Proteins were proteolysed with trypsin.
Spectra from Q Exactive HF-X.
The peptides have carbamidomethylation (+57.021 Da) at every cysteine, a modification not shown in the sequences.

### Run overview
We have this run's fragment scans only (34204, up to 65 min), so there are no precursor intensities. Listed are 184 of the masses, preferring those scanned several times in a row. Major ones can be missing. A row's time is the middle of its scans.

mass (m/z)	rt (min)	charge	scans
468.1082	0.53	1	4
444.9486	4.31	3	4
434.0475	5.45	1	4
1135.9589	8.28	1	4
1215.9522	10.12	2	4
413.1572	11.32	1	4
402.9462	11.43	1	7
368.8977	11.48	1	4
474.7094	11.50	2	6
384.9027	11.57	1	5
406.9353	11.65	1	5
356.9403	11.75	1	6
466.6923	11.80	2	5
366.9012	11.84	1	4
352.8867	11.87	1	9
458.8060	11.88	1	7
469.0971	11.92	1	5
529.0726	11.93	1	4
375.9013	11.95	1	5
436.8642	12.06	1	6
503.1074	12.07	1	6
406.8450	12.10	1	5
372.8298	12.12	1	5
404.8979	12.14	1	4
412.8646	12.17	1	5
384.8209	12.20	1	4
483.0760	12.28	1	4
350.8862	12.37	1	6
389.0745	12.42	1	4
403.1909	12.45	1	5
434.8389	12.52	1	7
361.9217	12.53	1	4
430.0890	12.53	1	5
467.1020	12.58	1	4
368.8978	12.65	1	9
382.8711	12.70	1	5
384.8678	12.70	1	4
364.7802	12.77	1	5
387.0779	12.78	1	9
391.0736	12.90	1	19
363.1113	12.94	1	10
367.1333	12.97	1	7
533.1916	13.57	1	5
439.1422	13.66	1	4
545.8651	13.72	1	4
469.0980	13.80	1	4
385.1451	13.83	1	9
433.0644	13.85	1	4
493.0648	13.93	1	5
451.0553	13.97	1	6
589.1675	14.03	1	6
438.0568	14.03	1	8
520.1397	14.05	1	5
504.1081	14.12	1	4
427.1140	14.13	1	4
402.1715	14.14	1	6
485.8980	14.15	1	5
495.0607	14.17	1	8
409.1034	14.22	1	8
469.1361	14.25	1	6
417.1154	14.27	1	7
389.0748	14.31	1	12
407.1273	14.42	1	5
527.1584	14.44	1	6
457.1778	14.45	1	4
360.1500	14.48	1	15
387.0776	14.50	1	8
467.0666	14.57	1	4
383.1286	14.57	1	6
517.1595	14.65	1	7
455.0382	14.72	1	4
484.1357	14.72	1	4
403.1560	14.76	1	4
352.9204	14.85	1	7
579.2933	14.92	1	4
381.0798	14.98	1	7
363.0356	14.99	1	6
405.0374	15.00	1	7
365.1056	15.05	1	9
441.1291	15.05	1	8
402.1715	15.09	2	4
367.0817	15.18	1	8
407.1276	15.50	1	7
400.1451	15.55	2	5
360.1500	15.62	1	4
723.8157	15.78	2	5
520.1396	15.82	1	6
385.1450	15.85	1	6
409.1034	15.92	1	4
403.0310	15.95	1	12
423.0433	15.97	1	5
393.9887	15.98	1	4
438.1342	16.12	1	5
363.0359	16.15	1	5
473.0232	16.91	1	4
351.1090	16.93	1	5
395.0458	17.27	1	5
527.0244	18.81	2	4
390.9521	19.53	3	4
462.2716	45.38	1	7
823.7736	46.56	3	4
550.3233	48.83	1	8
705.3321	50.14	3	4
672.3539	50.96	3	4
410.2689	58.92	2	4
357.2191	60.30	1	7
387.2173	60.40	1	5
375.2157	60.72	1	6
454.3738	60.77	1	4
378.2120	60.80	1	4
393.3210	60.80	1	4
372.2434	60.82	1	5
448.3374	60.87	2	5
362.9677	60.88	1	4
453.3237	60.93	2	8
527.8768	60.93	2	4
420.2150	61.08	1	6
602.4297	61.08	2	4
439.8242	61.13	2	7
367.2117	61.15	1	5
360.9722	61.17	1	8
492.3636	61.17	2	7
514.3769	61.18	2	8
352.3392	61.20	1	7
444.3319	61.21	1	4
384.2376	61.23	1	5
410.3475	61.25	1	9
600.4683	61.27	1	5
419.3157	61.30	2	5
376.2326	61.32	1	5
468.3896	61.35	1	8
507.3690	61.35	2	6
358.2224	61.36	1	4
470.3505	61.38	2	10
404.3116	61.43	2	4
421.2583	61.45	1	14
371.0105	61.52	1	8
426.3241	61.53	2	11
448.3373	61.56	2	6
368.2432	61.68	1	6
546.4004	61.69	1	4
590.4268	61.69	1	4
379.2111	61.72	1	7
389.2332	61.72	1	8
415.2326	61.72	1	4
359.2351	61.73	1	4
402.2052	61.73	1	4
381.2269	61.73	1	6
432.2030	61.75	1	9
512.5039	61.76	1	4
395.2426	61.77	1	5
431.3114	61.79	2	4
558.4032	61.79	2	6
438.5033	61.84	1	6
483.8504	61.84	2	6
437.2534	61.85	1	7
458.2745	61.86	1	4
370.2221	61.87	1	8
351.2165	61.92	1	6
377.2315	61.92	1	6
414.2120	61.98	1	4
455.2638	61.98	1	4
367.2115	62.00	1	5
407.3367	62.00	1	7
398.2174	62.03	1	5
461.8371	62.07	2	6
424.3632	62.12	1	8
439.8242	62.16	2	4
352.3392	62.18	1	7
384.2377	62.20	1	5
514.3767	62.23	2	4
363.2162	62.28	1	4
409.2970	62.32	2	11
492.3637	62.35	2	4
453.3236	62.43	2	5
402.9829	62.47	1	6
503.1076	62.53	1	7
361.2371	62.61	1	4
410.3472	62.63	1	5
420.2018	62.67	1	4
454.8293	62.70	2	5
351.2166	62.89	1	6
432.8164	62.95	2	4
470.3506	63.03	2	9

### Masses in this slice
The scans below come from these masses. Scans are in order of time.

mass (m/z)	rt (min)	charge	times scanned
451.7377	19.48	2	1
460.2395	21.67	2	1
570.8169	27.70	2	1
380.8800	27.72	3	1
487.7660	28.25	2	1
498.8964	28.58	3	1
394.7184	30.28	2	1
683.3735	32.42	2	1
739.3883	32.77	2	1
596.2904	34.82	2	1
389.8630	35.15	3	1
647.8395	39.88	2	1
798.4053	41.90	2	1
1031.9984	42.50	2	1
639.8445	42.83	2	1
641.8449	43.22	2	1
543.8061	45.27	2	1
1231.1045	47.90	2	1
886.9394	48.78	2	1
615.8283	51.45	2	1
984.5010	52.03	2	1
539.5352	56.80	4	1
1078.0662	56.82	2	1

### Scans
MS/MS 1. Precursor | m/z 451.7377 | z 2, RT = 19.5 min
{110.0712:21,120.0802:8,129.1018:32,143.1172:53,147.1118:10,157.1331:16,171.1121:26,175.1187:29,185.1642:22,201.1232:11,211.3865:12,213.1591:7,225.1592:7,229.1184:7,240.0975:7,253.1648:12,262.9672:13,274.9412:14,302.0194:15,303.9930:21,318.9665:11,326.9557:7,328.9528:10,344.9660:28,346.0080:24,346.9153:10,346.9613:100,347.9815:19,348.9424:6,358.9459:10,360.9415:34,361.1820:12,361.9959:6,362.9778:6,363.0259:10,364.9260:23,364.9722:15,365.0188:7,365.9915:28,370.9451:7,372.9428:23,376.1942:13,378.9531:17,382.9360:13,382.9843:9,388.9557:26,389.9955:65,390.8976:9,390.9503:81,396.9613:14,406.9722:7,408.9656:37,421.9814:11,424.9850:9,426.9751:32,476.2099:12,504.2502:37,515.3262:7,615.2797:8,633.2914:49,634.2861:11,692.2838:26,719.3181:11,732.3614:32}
Likeliest peptide: GLVEQSNR, probability 0.98
Peak labels:
y1	175.12
y3	376.19
y4	504.25
y5	633.29
y6	732.36
b2	171.11
y5-H2O	615.28
a2	143.12

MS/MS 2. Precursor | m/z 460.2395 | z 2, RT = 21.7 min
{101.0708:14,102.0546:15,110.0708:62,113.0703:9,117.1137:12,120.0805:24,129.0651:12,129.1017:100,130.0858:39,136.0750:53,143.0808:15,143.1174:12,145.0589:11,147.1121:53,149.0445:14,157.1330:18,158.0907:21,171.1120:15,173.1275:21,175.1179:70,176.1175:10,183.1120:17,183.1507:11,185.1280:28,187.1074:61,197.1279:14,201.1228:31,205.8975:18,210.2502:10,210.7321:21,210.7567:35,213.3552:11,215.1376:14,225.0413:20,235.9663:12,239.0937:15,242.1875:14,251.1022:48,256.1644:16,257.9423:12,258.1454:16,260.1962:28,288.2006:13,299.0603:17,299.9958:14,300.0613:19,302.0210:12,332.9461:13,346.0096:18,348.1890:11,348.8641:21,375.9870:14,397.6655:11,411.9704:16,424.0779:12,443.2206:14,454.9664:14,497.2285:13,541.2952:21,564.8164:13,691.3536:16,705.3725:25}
Likeliest peptide: unknown

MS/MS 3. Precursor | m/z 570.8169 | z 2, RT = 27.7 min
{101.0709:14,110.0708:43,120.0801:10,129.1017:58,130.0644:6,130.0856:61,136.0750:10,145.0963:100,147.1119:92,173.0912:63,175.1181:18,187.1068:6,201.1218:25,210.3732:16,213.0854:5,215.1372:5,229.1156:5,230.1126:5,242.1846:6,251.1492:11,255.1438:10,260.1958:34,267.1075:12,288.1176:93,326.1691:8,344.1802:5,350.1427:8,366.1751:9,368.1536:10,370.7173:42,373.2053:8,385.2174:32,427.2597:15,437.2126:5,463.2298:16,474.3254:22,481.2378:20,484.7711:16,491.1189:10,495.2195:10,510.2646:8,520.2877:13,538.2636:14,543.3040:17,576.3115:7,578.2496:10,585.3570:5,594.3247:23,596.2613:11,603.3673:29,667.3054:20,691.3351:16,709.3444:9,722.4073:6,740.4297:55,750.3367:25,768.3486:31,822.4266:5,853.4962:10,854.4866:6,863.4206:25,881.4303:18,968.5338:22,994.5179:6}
Likeliest peptide: TADIHETIIK, probability 0.99
Peak labels:
y1	147.11
y2	260.20
y4	474.33
y5	603.37
y6	740.43
y6 2+	370.72
y7 2+	427.26
y8	968.53
y8 2+	484.77
y9 2+	520.29
b2	173.09
b3	288.12
b5	538.26
b6	667.31
b7	768.35
b8	881.43
b9	994.52
y1-H2O	129.10
y1-NH3	130.09
y2-H2O	242.18
y5-H2O	585.36
y6-H2O	722.41
b7-H2O	750.34
b8-H2O	863.42
a2	145.10
a5	510.26
internal DI-CO	201.12
internal TI	215.14
internal DI	229.12
internal IH	251.15
internal HE	267.11
internal ETI-H2O	326.17
internal ETI	344.18
internal HET-H2O	350.14
internal DIH	366.18
internal HET	368.15
internal ADIH	437.21
internal IHET	481.24
internal DIHE	495.22
imm(H)	110.07

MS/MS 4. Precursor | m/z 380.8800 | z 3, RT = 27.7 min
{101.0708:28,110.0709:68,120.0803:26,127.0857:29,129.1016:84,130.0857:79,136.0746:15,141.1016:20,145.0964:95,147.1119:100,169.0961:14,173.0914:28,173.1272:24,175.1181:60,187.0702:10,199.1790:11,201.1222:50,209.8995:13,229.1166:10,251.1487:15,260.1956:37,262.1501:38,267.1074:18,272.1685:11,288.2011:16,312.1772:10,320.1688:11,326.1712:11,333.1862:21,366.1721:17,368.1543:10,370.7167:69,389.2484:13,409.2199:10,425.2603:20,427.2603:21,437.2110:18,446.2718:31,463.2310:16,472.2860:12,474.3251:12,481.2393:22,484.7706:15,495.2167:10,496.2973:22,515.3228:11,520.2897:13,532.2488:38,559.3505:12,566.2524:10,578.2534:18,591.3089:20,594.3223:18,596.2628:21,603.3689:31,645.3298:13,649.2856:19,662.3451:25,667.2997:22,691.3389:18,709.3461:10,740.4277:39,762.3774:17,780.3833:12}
The same neutral mass as scan 3, at another charge and at about the same time. Shared peaks include scan 3's y2, y4, y5, y6, y6 2+, y7 2+, y8 2+ and y9 2+.
Likeliest peptide: TADIHETIIK, probability 0.99
Peak labels:
y1	147.11
y2	260.20
y4	474.33
y5	603.37
y6	740.43
y6 2+	370.72
y7 2+	427.26
y8 2+	484.77
y9 2+	520.29
b2	173.09
b6	667.30
y1-H2O	129.10
y1-NH3	130.09
b6-H2O	649.29
a2	145.10
internal HET	368.15
internal ADIH	437.21
internal IHET	481.24
internal DIHE	495.22
imm(H)	110.07

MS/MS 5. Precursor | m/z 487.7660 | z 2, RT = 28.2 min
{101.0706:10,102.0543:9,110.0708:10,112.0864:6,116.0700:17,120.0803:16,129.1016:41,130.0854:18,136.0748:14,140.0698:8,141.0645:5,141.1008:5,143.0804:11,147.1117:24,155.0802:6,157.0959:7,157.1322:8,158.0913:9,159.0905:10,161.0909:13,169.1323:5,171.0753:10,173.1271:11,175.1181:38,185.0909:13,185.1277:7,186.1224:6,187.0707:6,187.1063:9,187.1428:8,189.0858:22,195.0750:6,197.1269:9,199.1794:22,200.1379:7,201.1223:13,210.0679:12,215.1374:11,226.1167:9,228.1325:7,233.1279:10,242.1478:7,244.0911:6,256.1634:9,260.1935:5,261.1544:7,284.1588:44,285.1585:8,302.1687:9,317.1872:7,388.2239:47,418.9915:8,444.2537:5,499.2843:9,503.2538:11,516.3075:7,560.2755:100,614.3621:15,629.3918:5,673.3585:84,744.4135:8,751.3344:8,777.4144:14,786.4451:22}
Likeliest peptide: STIIGDAAAR, probability 0.99
Peak labels:
y1	175.12
y3	317.19
y4	388.22
y5	503.25
y6	560.28
y7	673.36
y8	786.45
y9 2+	444.25
b2	189.09
b3	302.17
y1-NH3	158.09
b2-H2O	171.08
b3-H2O	284.16
a2	161.09
internal AA	143.08
internal DA	187.07
internal TI-CO	187.14
internal TI-H2O	197.13
internal TI	215.14
internal GDA	244.09
imm(R-NH3)	112.09

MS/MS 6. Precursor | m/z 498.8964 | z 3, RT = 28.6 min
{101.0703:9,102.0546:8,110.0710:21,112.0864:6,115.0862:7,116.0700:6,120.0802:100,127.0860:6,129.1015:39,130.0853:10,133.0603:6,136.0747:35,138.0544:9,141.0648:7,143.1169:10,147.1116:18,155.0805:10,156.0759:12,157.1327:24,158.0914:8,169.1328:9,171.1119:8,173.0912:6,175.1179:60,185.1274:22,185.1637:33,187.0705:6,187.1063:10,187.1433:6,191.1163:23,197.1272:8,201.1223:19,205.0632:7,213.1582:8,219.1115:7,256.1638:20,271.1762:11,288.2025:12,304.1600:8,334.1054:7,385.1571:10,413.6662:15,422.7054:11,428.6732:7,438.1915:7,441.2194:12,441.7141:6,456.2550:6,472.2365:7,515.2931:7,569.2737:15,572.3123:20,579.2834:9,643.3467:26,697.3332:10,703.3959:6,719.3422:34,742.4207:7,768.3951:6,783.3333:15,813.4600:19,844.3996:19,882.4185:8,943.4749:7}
Likeliest peptide: FAM[Oxidation]GEVFQQHER, probability 0.99
Peak labels:
y1	175.12
y2	304.16
y3	441.22
y4	569.27
y5	697.33
y6	844.40
y6 2+	422.71
y7	943.47
y7 2+	472.24
b2	219.11
y1-NH3	158.09
a2	191.12
internal M[Oxidation]GE	334.11
imm(Q)	101.07
imm(E)	102.05
imm(H)	110.07
imm(R-NH3)	112.09
imm(F)	120.08

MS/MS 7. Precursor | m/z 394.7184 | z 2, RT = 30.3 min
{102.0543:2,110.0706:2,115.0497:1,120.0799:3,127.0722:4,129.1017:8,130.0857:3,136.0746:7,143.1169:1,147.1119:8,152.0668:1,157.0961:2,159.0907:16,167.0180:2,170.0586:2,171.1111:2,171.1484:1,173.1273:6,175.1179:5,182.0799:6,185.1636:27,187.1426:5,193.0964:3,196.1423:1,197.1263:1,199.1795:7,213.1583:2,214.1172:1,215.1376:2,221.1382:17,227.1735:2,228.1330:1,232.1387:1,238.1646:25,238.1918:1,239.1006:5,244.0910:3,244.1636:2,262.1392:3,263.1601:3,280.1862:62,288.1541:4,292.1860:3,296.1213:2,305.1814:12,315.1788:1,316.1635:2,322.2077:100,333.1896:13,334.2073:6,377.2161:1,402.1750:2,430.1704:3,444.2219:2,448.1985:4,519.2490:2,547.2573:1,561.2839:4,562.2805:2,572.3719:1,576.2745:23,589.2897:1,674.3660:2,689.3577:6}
Likeliest peptide: VIGGEWK, probability 0.85
Peak labels:
y1	147.11
y2	333.19
y4	519.25
y5	576.27
y6	689.36
b2	213.16
y1-H2O	129.10
y1-NH3	130.09
y2-H2O	315.18
y2-NH3	316.16
y3-H2O	444.22
a2	185.16
internal IGG	228.13
internal GGE	244.09
internal GGEW	430.17
imm(E)	102.05
imm(W)	159.09

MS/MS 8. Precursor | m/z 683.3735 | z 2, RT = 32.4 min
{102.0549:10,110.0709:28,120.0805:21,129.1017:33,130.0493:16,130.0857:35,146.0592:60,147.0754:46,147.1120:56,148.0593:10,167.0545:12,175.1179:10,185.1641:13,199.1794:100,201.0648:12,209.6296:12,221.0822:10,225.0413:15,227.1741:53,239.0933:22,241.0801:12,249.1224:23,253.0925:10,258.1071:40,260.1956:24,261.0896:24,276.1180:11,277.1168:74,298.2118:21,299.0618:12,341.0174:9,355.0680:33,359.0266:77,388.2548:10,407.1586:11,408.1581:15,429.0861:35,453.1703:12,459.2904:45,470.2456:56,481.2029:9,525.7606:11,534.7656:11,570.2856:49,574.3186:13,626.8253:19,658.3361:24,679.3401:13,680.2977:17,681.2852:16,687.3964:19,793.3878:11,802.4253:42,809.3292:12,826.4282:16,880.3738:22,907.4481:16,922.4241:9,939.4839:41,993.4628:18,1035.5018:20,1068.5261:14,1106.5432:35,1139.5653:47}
Likeliest peptide: LIAEHDLDAGAIK, probability 0.99
Peak labels:
y1	147.11
y2	260.20
y4	388.25
y5	459.29
y6	574.32
y7	687.40
y8	802.43
y9	939.48
y9 2+	470.25
y10	1068.53
y10 2+	534.77
y11	1139.57
y11 2+	570.29
y12 2+	626.83
b2	227.17
b3	298.21
b6	679.34
b8	907.45
b10	1035.50
b11	1106.54
y1-H2O	129.10
y1-NH3	130.09
y10-H2O 2+	525.76
a2	199.18
internal HD	253.09
internal AEHD	453.17
internal HDLD	481.20
imm(E)	102.05
imm(H)	110.07

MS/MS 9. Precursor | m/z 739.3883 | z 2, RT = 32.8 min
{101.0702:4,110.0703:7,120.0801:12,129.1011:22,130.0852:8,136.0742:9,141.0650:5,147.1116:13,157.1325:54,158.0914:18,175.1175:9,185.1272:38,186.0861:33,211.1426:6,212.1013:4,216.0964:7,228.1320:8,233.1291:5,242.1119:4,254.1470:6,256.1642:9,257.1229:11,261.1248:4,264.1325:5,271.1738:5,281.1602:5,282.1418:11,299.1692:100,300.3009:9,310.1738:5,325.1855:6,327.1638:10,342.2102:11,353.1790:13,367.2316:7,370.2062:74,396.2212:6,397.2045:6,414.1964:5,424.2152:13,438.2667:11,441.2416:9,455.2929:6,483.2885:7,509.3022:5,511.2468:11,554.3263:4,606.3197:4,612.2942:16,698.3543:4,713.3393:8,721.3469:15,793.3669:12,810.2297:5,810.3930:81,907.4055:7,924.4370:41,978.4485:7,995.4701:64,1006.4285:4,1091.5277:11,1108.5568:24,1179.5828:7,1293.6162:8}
Likeliest peptide: AINALANPTTNSYK, probability 0.99
Peak labels:
y1	147.11
y2	310.17
y3	397.20
y4	511.25
y5	612.29
y6	713.34
y7	810.39
y8	924.44
y9	995.47
y10	1108.56
y11	1179.58
b2	185.13
b3	299.17
b4	370.21
b5	483.29
b6	554.33
y1-H2O	129.10
y1-NH3	130.09
y7-NH3	793.37
y8-NH3	907.41
y9-NH3	978.45
y10-NH3	1091.53
b3-H2O	281.16
b3-NH3	282.14
b4-NH3	353.18
a2	157.13
a3	271.17
a4	342.21
a5	455.29
internal NA-CO	158.09
internal NA	186.09
internal NP	212.10
internal TN	216.10
internal IN	228.13
internal ALA	256.16
internal LANP	396.22
internal NPTT	414.20
imm(Y)	136.07

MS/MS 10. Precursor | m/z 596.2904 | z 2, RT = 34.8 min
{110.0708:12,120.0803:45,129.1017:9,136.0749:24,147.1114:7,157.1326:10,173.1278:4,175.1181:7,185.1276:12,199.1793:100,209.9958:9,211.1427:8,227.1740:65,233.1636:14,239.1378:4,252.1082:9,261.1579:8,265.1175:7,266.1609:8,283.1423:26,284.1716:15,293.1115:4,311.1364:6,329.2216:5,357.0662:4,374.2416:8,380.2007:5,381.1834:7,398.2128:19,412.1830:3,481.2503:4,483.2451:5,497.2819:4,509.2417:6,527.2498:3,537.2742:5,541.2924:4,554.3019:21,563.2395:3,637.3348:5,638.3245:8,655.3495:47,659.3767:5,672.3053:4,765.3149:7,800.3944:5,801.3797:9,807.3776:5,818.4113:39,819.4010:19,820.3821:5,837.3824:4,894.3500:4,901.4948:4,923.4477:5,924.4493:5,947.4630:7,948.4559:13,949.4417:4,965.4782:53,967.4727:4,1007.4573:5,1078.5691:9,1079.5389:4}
Likeliest peptide: IALEAMGDESR, probability 0.90
Peak labels:
y1	175.12
y5	563.24
y7	765.31
y8	894.35
b2	185.13
b8	801.38
a2	157.13

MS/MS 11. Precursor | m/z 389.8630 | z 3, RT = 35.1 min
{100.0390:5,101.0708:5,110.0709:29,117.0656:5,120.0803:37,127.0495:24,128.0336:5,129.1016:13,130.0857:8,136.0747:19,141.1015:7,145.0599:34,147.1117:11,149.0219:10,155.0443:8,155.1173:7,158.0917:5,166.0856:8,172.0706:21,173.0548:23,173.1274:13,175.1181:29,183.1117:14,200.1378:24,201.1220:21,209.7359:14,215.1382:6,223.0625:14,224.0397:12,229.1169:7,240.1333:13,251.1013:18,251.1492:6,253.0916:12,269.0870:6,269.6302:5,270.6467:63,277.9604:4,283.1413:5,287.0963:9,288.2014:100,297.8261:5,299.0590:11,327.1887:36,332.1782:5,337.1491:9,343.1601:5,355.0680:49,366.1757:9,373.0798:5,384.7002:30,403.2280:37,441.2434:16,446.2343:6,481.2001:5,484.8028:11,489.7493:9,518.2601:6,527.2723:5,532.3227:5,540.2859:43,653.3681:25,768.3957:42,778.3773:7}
Likeliest peptide: N[Deamidated]GNIDLHDLR, probability 0.60; or NGN[Deamidated]IDLHDLR, probability 0.40
Localization is not certain.
Peak labels (best match):
y1	175.12
y2	288.20
y3	403.23
y4	540.29
y4 2+	270.65
y5	653.37
y5 2+	327.19
y6	768.40
y6 2+	384.70
y7 2+	441.24
b2	173.05
b3	287.10
y1-NH3	158.09
y8-NH3 2+	489.75
y9-NH3 2+	518.26
b2-H2O	155.04
b3-H2O	269.09
a2	145.06
internal GN	172.07
internal ID-CO	201.12
internal ID	229.12
internal LH	251.15
internal HD	253.09
internal NID	343.16
internal DLH	366.18
internal DLHD	481.20
imm(H)	110.07

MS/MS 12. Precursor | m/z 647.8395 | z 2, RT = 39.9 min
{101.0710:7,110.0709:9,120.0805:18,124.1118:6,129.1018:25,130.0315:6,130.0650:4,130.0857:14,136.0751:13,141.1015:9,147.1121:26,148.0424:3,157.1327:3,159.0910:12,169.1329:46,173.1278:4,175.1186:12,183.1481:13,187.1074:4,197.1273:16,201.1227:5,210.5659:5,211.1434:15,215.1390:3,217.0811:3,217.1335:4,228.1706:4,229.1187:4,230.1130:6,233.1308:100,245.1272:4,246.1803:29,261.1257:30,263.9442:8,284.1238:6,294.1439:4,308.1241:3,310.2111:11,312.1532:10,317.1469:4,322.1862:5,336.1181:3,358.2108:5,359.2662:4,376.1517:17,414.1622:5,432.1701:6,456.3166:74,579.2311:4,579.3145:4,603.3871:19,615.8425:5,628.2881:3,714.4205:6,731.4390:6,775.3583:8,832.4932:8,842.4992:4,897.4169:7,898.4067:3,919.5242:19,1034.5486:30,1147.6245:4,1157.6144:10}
Likeliest peptide: M[Oxidation]LDSTQFPIVK, probability 0.99
Peak labels:
y1	147.11
y2	246.18
y3	359.27
y4	456.32
y5	603.39
y6	731.44
y7	832.49
y8	919.52
y9	1034.55
y10	1147.62
b2	261.13
b3	376.15
y1-H2O	129.10
y1-NH3	130.09
y2-H2O	228.17
y6-NH3	714.42
b2-CH4SO	197.13
b3-CH4SO	312.15
b6-CH4SO	628.29
b7-CH4SO	775.36
a2	233.13
p-CH4SO 2+	615.84
internal PI-CO	183.15
internal LD-CO	201.12
internal PI	211.14
internal FP-CO	217.13
internal LD	229.12
internal TQ	230.11
internal FP	245.13
internal PIV	310.21
internal STQ	317.15
internal FPI	358.21
internal DSTQ	432.17
imm(Q)	101.07
imm(F)	120.08

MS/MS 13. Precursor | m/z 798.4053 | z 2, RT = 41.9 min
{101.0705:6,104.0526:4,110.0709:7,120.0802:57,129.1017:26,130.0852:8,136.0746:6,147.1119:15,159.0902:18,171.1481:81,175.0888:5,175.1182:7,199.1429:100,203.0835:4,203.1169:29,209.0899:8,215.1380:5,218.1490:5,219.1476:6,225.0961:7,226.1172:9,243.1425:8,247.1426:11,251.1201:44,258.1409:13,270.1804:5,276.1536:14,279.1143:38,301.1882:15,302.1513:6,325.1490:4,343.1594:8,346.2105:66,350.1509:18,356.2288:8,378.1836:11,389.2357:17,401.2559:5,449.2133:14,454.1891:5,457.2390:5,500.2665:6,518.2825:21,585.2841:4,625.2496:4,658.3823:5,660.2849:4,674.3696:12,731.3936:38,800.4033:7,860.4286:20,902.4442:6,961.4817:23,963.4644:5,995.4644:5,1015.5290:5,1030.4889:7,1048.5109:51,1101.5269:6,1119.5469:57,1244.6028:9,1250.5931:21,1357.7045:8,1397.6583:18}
Likeliest peptide: VVFMASTEGGVEIEK, probability 0.99
Peak labels:
y1	147.11
y2	276.15
y3	389.24
y4	518.28
y6	674.37
y7	731.39
y8	860.43
y9	961.48
y10	1048.51
y11	1119.55
y12	1250.59
y13	1397.66
b2	199.14
b3	346.21
y1-H2O	129.10
y1-NH3	130.09
y2-H2O	258.14
y4-H2O	500.27
y10-H2O	1030.49
y11-H2O	1101.53
a2	171.15
internal MA-CO	175.09
internal MA	203.08
internal VF-CO	219.15
internal VF	247.14
internal FM-CO	251.12
internal FM	279.11
internal EGGV	343.16
internal FMA	350.15
internal VFM	378.18
imm(M)	104.05
imm(F)	120.08

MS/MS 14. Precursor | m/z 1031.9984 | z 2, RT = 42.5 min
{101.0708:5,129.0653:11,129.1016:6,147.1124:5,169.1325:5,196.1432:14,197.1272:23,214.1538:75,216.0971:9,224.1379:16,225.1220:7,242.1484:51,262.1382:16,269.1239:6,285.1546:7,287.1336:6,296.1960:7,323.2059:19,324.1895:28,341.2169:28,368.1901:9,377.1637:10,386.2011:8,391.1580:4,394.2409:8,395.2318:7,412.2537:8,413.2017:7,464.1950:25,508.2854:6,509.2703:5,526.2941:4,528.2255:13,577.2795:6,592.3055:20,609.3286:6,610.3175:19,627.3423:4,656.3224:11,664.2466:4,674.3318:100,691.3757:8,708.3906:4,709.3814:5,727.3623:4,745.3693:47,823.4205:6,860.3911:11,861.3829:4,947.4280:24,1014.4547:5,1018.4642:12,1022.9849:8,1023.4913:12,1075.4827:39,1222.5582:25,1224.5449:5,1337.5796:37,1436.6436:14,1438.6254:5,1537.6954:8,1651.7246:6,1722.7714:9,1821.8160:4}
Likeliest peptide: QIVANTVDFGASDAPLSDDK, probability 0.99
Peak labels:
y1	147.11
y2	262.14
y3	377.16
y4	464.20
y5	577.28
y6	674.33
y7	745.37
y8	860.39
y9	947.43
y10	1018.46
y11	1075.48
y12	1222.56
y13	1337.58
y14	1436.64
y15	1537.70
y16	1651.72
y17	1722.77
b2	242.15
b3	341.22
b4	412.25
b5	526.29
b6	627.34
y1-H2O	129.10
y6-H2O	656.32
y7-H2O	727.36
b2-H2O	224.14
b2-NH3	225.12
b3-H2O	323.21
b3-NH3	324.19
b4-H2O	394.24
b5-H2O	508.29
b5-NH3	509.27
b6-H2O	609.33
b6-NH3	610.32
b7-NH3	709.38
b8-H2O	823.42
a1	101.07
a2	214.15
p-H2O 2+	1022.98
p-NH3 2+	1023.49
internal GA	129.07
internal NT	216.10
internal ANT-H2O	269.12
internal VAN	285.15
internal ANT	287.13
internal VANT	386.20
internal DFGA	391.16
internal PLSD	413.20
internal PLSDD	528.23

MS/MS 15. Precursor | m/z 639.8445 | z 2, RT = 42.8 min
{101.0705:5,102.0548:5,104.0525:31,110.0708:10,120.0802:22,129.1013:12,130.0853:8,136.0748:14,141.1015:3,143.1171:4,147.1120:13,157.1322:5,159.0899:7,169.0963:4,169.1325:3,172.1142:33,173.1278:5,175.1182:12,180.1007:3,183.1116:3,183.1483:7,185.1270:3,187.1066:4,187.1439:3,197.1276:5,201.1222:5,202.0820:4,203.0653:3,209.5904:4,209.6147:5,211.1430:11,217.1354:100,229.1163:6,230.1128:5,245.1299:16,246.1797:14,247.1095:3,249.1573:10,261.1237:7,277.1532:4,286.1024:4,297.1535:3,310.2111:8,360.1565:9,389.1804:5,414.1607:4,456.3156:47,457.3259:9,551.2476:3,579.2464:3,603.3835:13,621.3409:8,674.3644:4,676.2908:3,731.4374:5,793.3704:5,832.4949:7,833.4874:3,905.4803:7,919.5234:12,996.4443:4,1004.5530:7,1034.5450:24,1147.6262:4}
Against scan 12, the neutral mass is about 15.99 Da lighter. Recurring here: that scan's y2, y4, y5, y6, y7, y8, y9 and y10. Shifted by that mass: scan 12's b2 to 245.13, b3 to 360.16.
Likeliest peptide: MLDSTQFPIVK, probability 0.99
Peak labels:
y1	147.11
y2	246.18
y4	456.32
y5	603.38
y6	731.44
y7	832.49
y8	919.52
y9	1034.55
y10	1147.63
b2	245.13
b3	360.16
b6	676.29
y1-H2O	129.10
y1-NH3	130.09
a2	217.14
internal PI-CO	183.15
internal LD-CO	201.12
internal DS	203.07
internal PI	211.14
internal LD	229.12
internal TQ	230.11
internal PIV	310.21
imm(Q)	101.07
imm(M)	104.05
imm(F)	120.08

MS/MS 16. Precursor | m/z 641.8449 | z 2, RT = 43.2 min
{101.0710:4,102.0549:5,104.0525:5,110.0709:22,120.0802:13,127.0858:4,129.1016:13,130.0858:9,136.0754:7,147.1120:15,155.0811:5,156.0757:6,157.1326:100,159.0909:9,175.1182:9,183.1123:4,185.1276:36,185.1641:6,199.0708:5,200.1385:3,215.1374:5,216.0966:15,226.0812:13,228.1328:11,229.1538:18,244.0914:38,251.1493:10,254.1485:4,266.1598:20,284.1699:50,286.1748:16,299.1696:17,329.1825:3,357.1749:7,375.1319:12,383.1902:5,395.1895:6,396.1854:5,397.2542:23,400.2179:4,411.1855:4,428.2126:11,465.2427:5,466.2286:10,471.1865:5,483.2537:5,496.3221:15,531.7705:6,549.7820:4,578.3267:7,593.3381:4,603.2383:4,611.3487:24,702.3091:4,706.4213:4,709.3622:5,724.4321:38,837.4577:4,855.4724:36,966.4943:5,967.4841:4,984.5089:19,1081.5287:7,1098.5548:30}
Likeliest peptide: ALNEMLDVLHK, probability 0.99
Peak labels:
y1	147.11
y2	284.17
y3	397.25
y4	496.32
y5	611.35
y6	724.43
y7	855.47
y8	984.51
y9	1098.55
y9 2+	549.78
b2	185.13
b3	299.17
b4	428.21
y1-H2O	129.10
y1-NH3	130.09
y2-H2O	266.16
y5-H2O	593.34
y6-H2O	706.42
y7-H2O	837.46
y8-H2O	966.49
y8-NH3	967.48
y9-NH3	1081.53
b4-NH3	411.19
a2	157.13
a4	400.22
internal LN-CO	200.14
internal NE-CO	216.10
internal NE-H2O	226.08
internal LN	228.13
internal NE	244.09
internal LH	251.15
internal LNE	357.17
internal NEM	375.13
internal DVLH	465.24
imm(E)	102.05
imm(M)	104.05
imm(H)	110.07

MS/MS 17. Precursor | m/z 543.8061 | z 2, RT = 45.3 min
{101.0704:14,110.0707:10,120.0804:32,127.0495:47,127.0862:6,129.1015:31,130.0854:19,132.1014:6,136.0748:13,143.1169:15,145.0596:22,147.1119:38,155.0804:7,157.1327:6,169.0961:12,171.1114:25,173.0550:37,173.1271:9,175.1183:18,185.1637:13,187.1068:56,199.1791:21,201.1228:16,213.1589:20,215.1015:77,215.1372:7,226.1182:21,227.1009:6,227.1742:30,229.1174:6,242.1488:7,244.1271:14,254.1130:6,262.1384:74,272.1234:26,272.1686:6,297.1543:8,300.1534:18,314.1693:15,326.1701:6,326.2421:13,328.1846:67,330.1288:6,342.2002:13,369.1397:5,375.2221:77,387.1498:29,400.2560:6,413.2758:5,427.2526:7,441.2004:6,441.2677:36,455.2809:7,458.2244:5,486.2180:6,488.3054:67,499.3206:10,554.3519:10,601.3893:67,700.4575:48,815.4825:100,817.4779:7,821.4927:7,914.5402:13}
Likeliest peptide: GDVDVLLLDK, probability 0.99
Peak labels:
y1	147.11
y2	262.14
y3	375.22
y4	488.31
y5	601.39
y6	700.46
y7	815.48
b2	173.06
b3	272.12
b4	387.15
b5	486.22
y1-H2O	129.10
y1-NH3	130.09
b3-H2O	254.11
b4-H2O	369.14
a2	145.06
a3	244.13
a5	458.22
internal VL-CO	185.16
internal DV-CO	187.11
internal LL-CO	199.18
internal LD-CO	201.12
internal VL	213.16
internal DV	215.10
internal LL	227.17
internal LD	229.12
internal VDV	314.17
internal VLL	326.24
internal DVL	328.18
internal DVD	330.13
internal LLD	342.20
internal VDVL	427.25
internal DVLL	441.27
internal LLLD	455.28

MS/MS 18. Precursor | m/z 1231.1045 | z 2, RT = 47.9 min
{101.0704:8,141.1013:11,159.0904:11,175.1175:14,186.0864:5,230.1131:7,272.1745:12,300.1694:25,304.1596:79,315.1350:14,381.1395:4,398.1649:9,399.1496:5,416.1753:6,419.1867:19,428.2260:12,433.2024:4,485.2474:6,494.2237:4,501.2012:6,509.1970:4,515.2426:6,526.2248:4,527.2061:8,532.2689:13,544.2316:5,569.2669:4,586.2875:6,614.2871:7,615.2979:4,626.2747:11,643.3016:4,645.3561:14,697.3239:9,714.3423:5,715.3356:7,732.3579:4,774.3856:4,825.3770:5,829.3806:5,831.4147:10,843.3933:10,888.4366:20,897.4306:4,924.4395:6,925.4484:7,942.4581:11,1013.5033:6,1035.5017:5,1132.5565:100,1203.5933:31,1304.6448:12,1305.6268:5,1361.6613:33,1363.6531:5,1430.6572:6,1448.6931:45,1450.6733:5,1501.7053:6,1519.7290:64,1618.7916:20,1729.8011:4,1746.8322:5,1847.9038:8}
Likeliest peptide: LWQGETQVASGTAPFGGEIIDER, probability 0.99
Peak labels:
y1	175.12
y2	304.16
y3	419.19
y4	532.27
y5	645.36
y7	831.41
y8	888.44
y9	1035.50
y10	1132.56
y11	1203.59
y12	1304.64
y13	1361.66
y14	1448.69
y15	1519.73
y16	1618.79
y18	1847.90
b2	300.17
b3	428.23
b4	485.25
b5	614.29
b6	715.34
b7	843.39
b8	942.46
b9	1013.50
y4-NH3	515.24
y15-H2O	1501.71
b6-H2O	697.32
b7-H2O	825.38
a2	272.17
internal QG	186.09
internal TQ	230.11
internal QGET	416.18
imm(Q)	101.07
imm(W)	159.09

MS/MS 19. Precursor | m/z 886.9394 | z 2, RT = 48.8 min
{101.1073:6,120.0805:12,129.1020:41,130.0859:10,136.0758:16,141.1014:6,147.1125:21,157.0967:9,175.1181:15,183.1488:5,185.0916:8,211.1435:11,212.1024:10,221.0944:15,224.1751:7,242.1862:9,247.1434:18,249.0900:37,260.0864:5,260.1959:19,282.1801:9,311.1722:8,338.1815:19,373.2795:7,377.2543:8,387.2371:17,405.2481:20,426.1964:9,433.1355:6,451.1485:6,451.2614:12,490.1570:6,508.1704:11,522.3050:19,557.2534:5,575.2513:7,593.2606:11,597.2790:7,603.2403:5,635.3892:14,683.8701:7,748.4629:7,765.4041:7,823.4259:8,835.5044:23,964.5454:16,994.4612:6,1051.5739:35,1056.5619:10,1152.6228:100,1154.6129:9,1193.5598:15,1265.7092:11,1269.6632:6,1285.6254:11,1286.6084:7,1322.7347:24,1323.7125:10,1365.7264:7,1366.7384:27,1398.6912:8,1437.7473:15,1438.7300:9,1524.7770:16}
Likeliest peptide: M[Oxidation]TSDGITSESLLAIYR, probability 0.99
Peak labels:
y1	175.12
y2	338.18
y3	451.26
y4	522.31
y5	635.39
y6	748.46
y7	835.50
y8	964.55
y9	1051.57
y10	1152.62
y11	1265.71
y12	1322.73
y13	1437.75
y14	1524.78
b2	249.09
b4	451.15
b5	508.17
b2-CH4SO	185.09
b4-H2O	433.14
b5-H2O	490.16
b6-CH4SO	557.25
b6-H2O	603.24
a2	221.09
internal SDG	260.09
imm(Y)	136.08

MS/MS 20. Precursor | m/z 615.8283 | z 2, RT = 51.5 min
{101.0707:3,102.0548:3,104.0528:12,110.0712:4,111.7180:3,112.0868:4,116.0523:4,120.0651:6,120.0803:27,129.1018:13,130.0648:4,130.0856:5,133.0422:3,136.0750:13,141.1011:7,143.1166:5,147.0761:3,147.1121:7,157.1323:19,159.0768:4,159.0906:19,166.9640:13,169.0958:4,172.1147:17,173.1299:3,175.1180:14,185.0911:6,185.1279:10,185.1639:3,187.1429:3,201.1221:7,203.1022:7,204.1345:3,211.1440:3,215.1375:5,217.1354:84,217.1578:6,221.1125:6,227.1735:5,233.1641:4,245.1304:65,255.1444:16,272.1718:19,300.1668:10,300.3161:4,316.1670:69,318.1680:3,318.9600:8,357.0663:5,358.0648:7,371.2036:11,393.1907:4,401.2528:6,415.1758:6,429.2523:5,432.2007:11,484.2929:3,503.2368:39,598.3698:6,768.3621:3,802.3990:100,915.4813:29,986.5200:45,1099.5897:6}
Likeliest peptide: MLAIWLACPR, probability 0.99
Peak labels:
y1	175.12
y2	272.17
y3	432.20
y4	503.24
y6	802.40
y7	915.48
y8	986.52
b2	245.13
b3	316.17
b4	429.25
y2-NH3	255.14
y3-NH3	415.18
y6-NH3 2+	393.19
a2	217.14
a4	401.25
internal LA-CO	157.13
internal LA	185.13
internal IW	300.17
internal AIW	371.20
internal LAIW	484.29
imm(M)	104.05
imm(R-NH3)	112.09
imm(C(cam))	133.04
imm(W)	159.09

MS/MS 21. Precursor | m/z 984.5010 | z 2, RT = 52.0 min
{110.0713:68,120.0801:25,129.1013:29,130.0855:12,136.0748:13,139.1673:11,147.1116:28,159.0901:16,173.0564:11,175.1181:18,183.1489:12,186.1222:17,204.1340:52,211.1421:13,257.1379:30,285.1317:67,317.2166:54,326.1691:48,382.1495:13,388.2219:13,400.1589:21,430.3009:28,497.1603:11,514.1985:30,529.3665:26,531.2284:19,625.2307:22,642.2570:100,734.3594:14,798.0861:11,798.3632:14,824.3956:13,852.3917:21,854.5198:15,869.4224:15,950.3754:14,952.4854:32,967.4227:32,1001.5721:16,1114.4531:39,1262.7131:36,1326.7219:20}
Likeliest peptide: HFDNQPIDM[Oxidation]PLDVLLGK, probability 0.99
Peak labels:
y1	147.11
y2	204.13
y3	317.22
y4	430.30
y5	529.37
y8	854.52
y9	1001.57
y12	1326.72
b2	285.13
b3	400.16
b4	514.20
b5	642.26
b7	852.39
b8	967.42
b9	1114.45
y1-H2O	129.10
y1-NH3	130.09
y2-H2O	186.12
b3-H2O	382.15
b5-NH3	625.23
a2	257.14
a7	824.40
p-CH4SO 2+	952.49
internal PI-CO	183.15
internal PI	211.14
internal PID	326.17
imm(H)	110.07
imm(F)	120.08

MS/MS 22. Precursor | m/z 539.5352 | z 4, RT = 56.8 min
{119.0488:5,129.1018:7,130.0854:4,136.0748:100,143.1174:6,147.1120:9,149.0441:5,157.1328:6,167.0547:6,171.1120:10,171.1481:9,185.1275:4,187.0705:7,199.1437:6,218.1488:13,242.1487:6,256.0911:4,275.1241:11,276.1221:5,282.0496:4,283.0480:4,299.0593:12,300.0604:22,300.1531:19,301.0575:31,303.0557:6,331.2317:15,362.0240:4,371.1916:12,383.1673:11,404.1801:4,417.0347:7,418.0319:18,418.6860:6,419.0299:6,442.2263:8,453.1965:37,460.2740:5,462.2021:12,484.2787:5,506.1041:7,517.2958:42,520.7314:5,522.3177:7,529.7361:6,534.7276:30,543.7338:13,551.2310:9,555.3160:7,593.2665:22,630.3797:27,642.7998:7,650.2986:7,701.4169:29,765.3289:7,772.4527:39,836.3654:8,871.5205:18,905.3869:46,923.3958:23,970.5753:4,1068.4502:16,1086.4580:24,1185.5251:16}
Likeliest peptide: HHFEVDASYVVVAALGELAK, probability 0.99
Peak labels:
y1	147.11
y2	218.15
y3	331.23
y4	460.27
y5	517.30
y6	630.38
y7	701.42
y8	772.45
y9	871.52
b2	275.12
b4	551.23
b4 2+	276.12
b5	650.30
b6	765.33
b6 2+	383.17
b7	836.37
b7 2+	418.69
b8	923.40
b8 2+	462.20
b9	1086.46
b9 2+	543.73
b10	1185.53
b10 2+	593.27
b11 2+	642.80
y1-H2O	129.10
y1-NH3	130.09
b3-H2O	404.18
b8-H2O	905.39
b8-H2O 2+	453.20
b9-H2O	1068.45
b9-H2O 2+	534.73
internal VA-CO	143.12
internal AL-CO	157.13
internal VA	171.11
internal VV-CO	171.15
internal AL	185.13
internal DA	187.07
internal VV	199.14
internal VAA	242.15
internal LGE	300.15
internal ALGE	371.19
imm(Y)	136.07

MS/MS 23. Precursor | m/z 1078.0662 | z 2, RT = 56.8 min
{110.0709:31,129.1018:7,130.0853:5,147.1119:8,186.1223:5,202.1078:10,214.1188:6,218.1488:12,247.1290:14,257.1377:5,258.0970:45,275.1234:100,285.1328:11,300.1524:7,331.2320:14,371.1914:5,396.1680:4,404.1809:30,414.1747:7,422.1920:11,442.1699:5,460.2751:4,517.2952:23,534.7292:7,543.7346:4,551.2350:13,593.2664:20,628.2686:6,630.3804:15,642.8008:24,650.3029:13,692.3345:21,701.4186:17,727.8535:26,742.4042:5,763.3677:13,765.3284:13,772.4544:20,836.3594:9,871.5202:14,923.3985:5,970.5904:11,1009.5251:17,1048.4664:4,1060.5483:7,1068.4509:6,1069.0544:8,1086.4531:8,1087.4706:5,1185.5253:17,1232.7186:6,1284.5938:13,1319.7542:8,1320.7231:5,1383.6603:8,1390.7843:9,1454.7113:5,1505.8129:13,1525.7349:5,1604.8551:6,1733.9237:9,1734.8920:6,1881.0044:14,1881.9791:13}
Same neutral mass as scan 22, in a different charge state and at about the same time. Shared peaks include that scan's y2, y3, y4, y5, y6, y7, y8 and y9.
Likeliest peptide: HHFEVDASYVVVAALGELAK, probability 0.99
Peak labels:
y1	147.11
y2	218.15
y3	331.23
y4	460.28
y5	517.30
y6	630.38
y7	701.42
y8	772.45
y9	871.52
y10	970.59
y12	1232.72
y13	1319.75
y14	1390.78
y15	1505.81
y17	1733.92
y18	1881.00
y19 2+	1009.53
b2	275.12
b3	422.19
b4	551.24
b5	650.30
b6	765.33
b7	836.36
b8	923.40
b9	1086.45
b10	1185.53
b10 2+	593.27
b11	1284.59
b11 2+	642.80
b12	1383.66
b12 2+	692.33
b13	1454.71
b13 2+	727.85
b14	1525.73
b14 2+	763.37
y1-H2O	129.10
y1-NH3	130.09
b3-H2O	404.18
b9-H2O	1068.45
a2	247.13
p-H2O 2+	1069.05
internal HF-CO	257.14
internal HF	285.13
internal LGE	300.15
internal ALGE	371.19
internal HFE	414.17
imm(H)	110.07

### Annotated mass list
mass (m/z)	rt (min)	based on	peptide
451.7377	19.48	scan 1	GLVEQSNR
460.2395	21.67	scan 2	unassigned
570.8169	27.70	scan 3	TADIHETIIK
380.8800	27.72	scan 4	TADIHETIIK
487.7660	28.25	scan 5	STIIGDAAAR
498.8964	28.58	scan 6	FAM[Oxidation]GEVFQQHER
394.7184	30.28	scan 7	VIGGEWK
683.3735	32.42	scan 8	LIAEHDLDAGAIK
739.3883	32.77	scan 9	AINALANPTTNSYK
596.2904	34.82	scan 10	IALEAMGDESR
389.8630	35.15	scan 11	N[Deamidated]GNIDLHDLR (site uncertain)
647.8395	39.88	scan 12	M[Oxidation]LDSTQFPIVK
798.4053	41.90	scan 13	VVFMASTEGGVEIEK
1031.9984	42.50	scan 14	QIVANTVDFGASDAPLSDDK
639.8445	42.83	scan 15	MLDSTQFPIVK
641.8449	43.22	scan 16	ALNEMLDVLHK
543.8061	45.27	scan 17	GDVDVLLLDK
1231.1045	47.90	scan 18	LWQGETQVASGTAPFGGEIIDER
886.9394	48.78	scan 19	M[Oxidation]TSDGITSESLLAIYR
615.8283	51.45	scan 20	MLAIWLACPR
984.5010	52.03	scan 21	HFDNQPIDM[Oxidation]PLDVLLGK
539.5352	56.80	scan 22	HHFEVDASYVVVAALGELAK
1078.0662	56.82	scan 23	HHFEVDASYVVVAALGELAK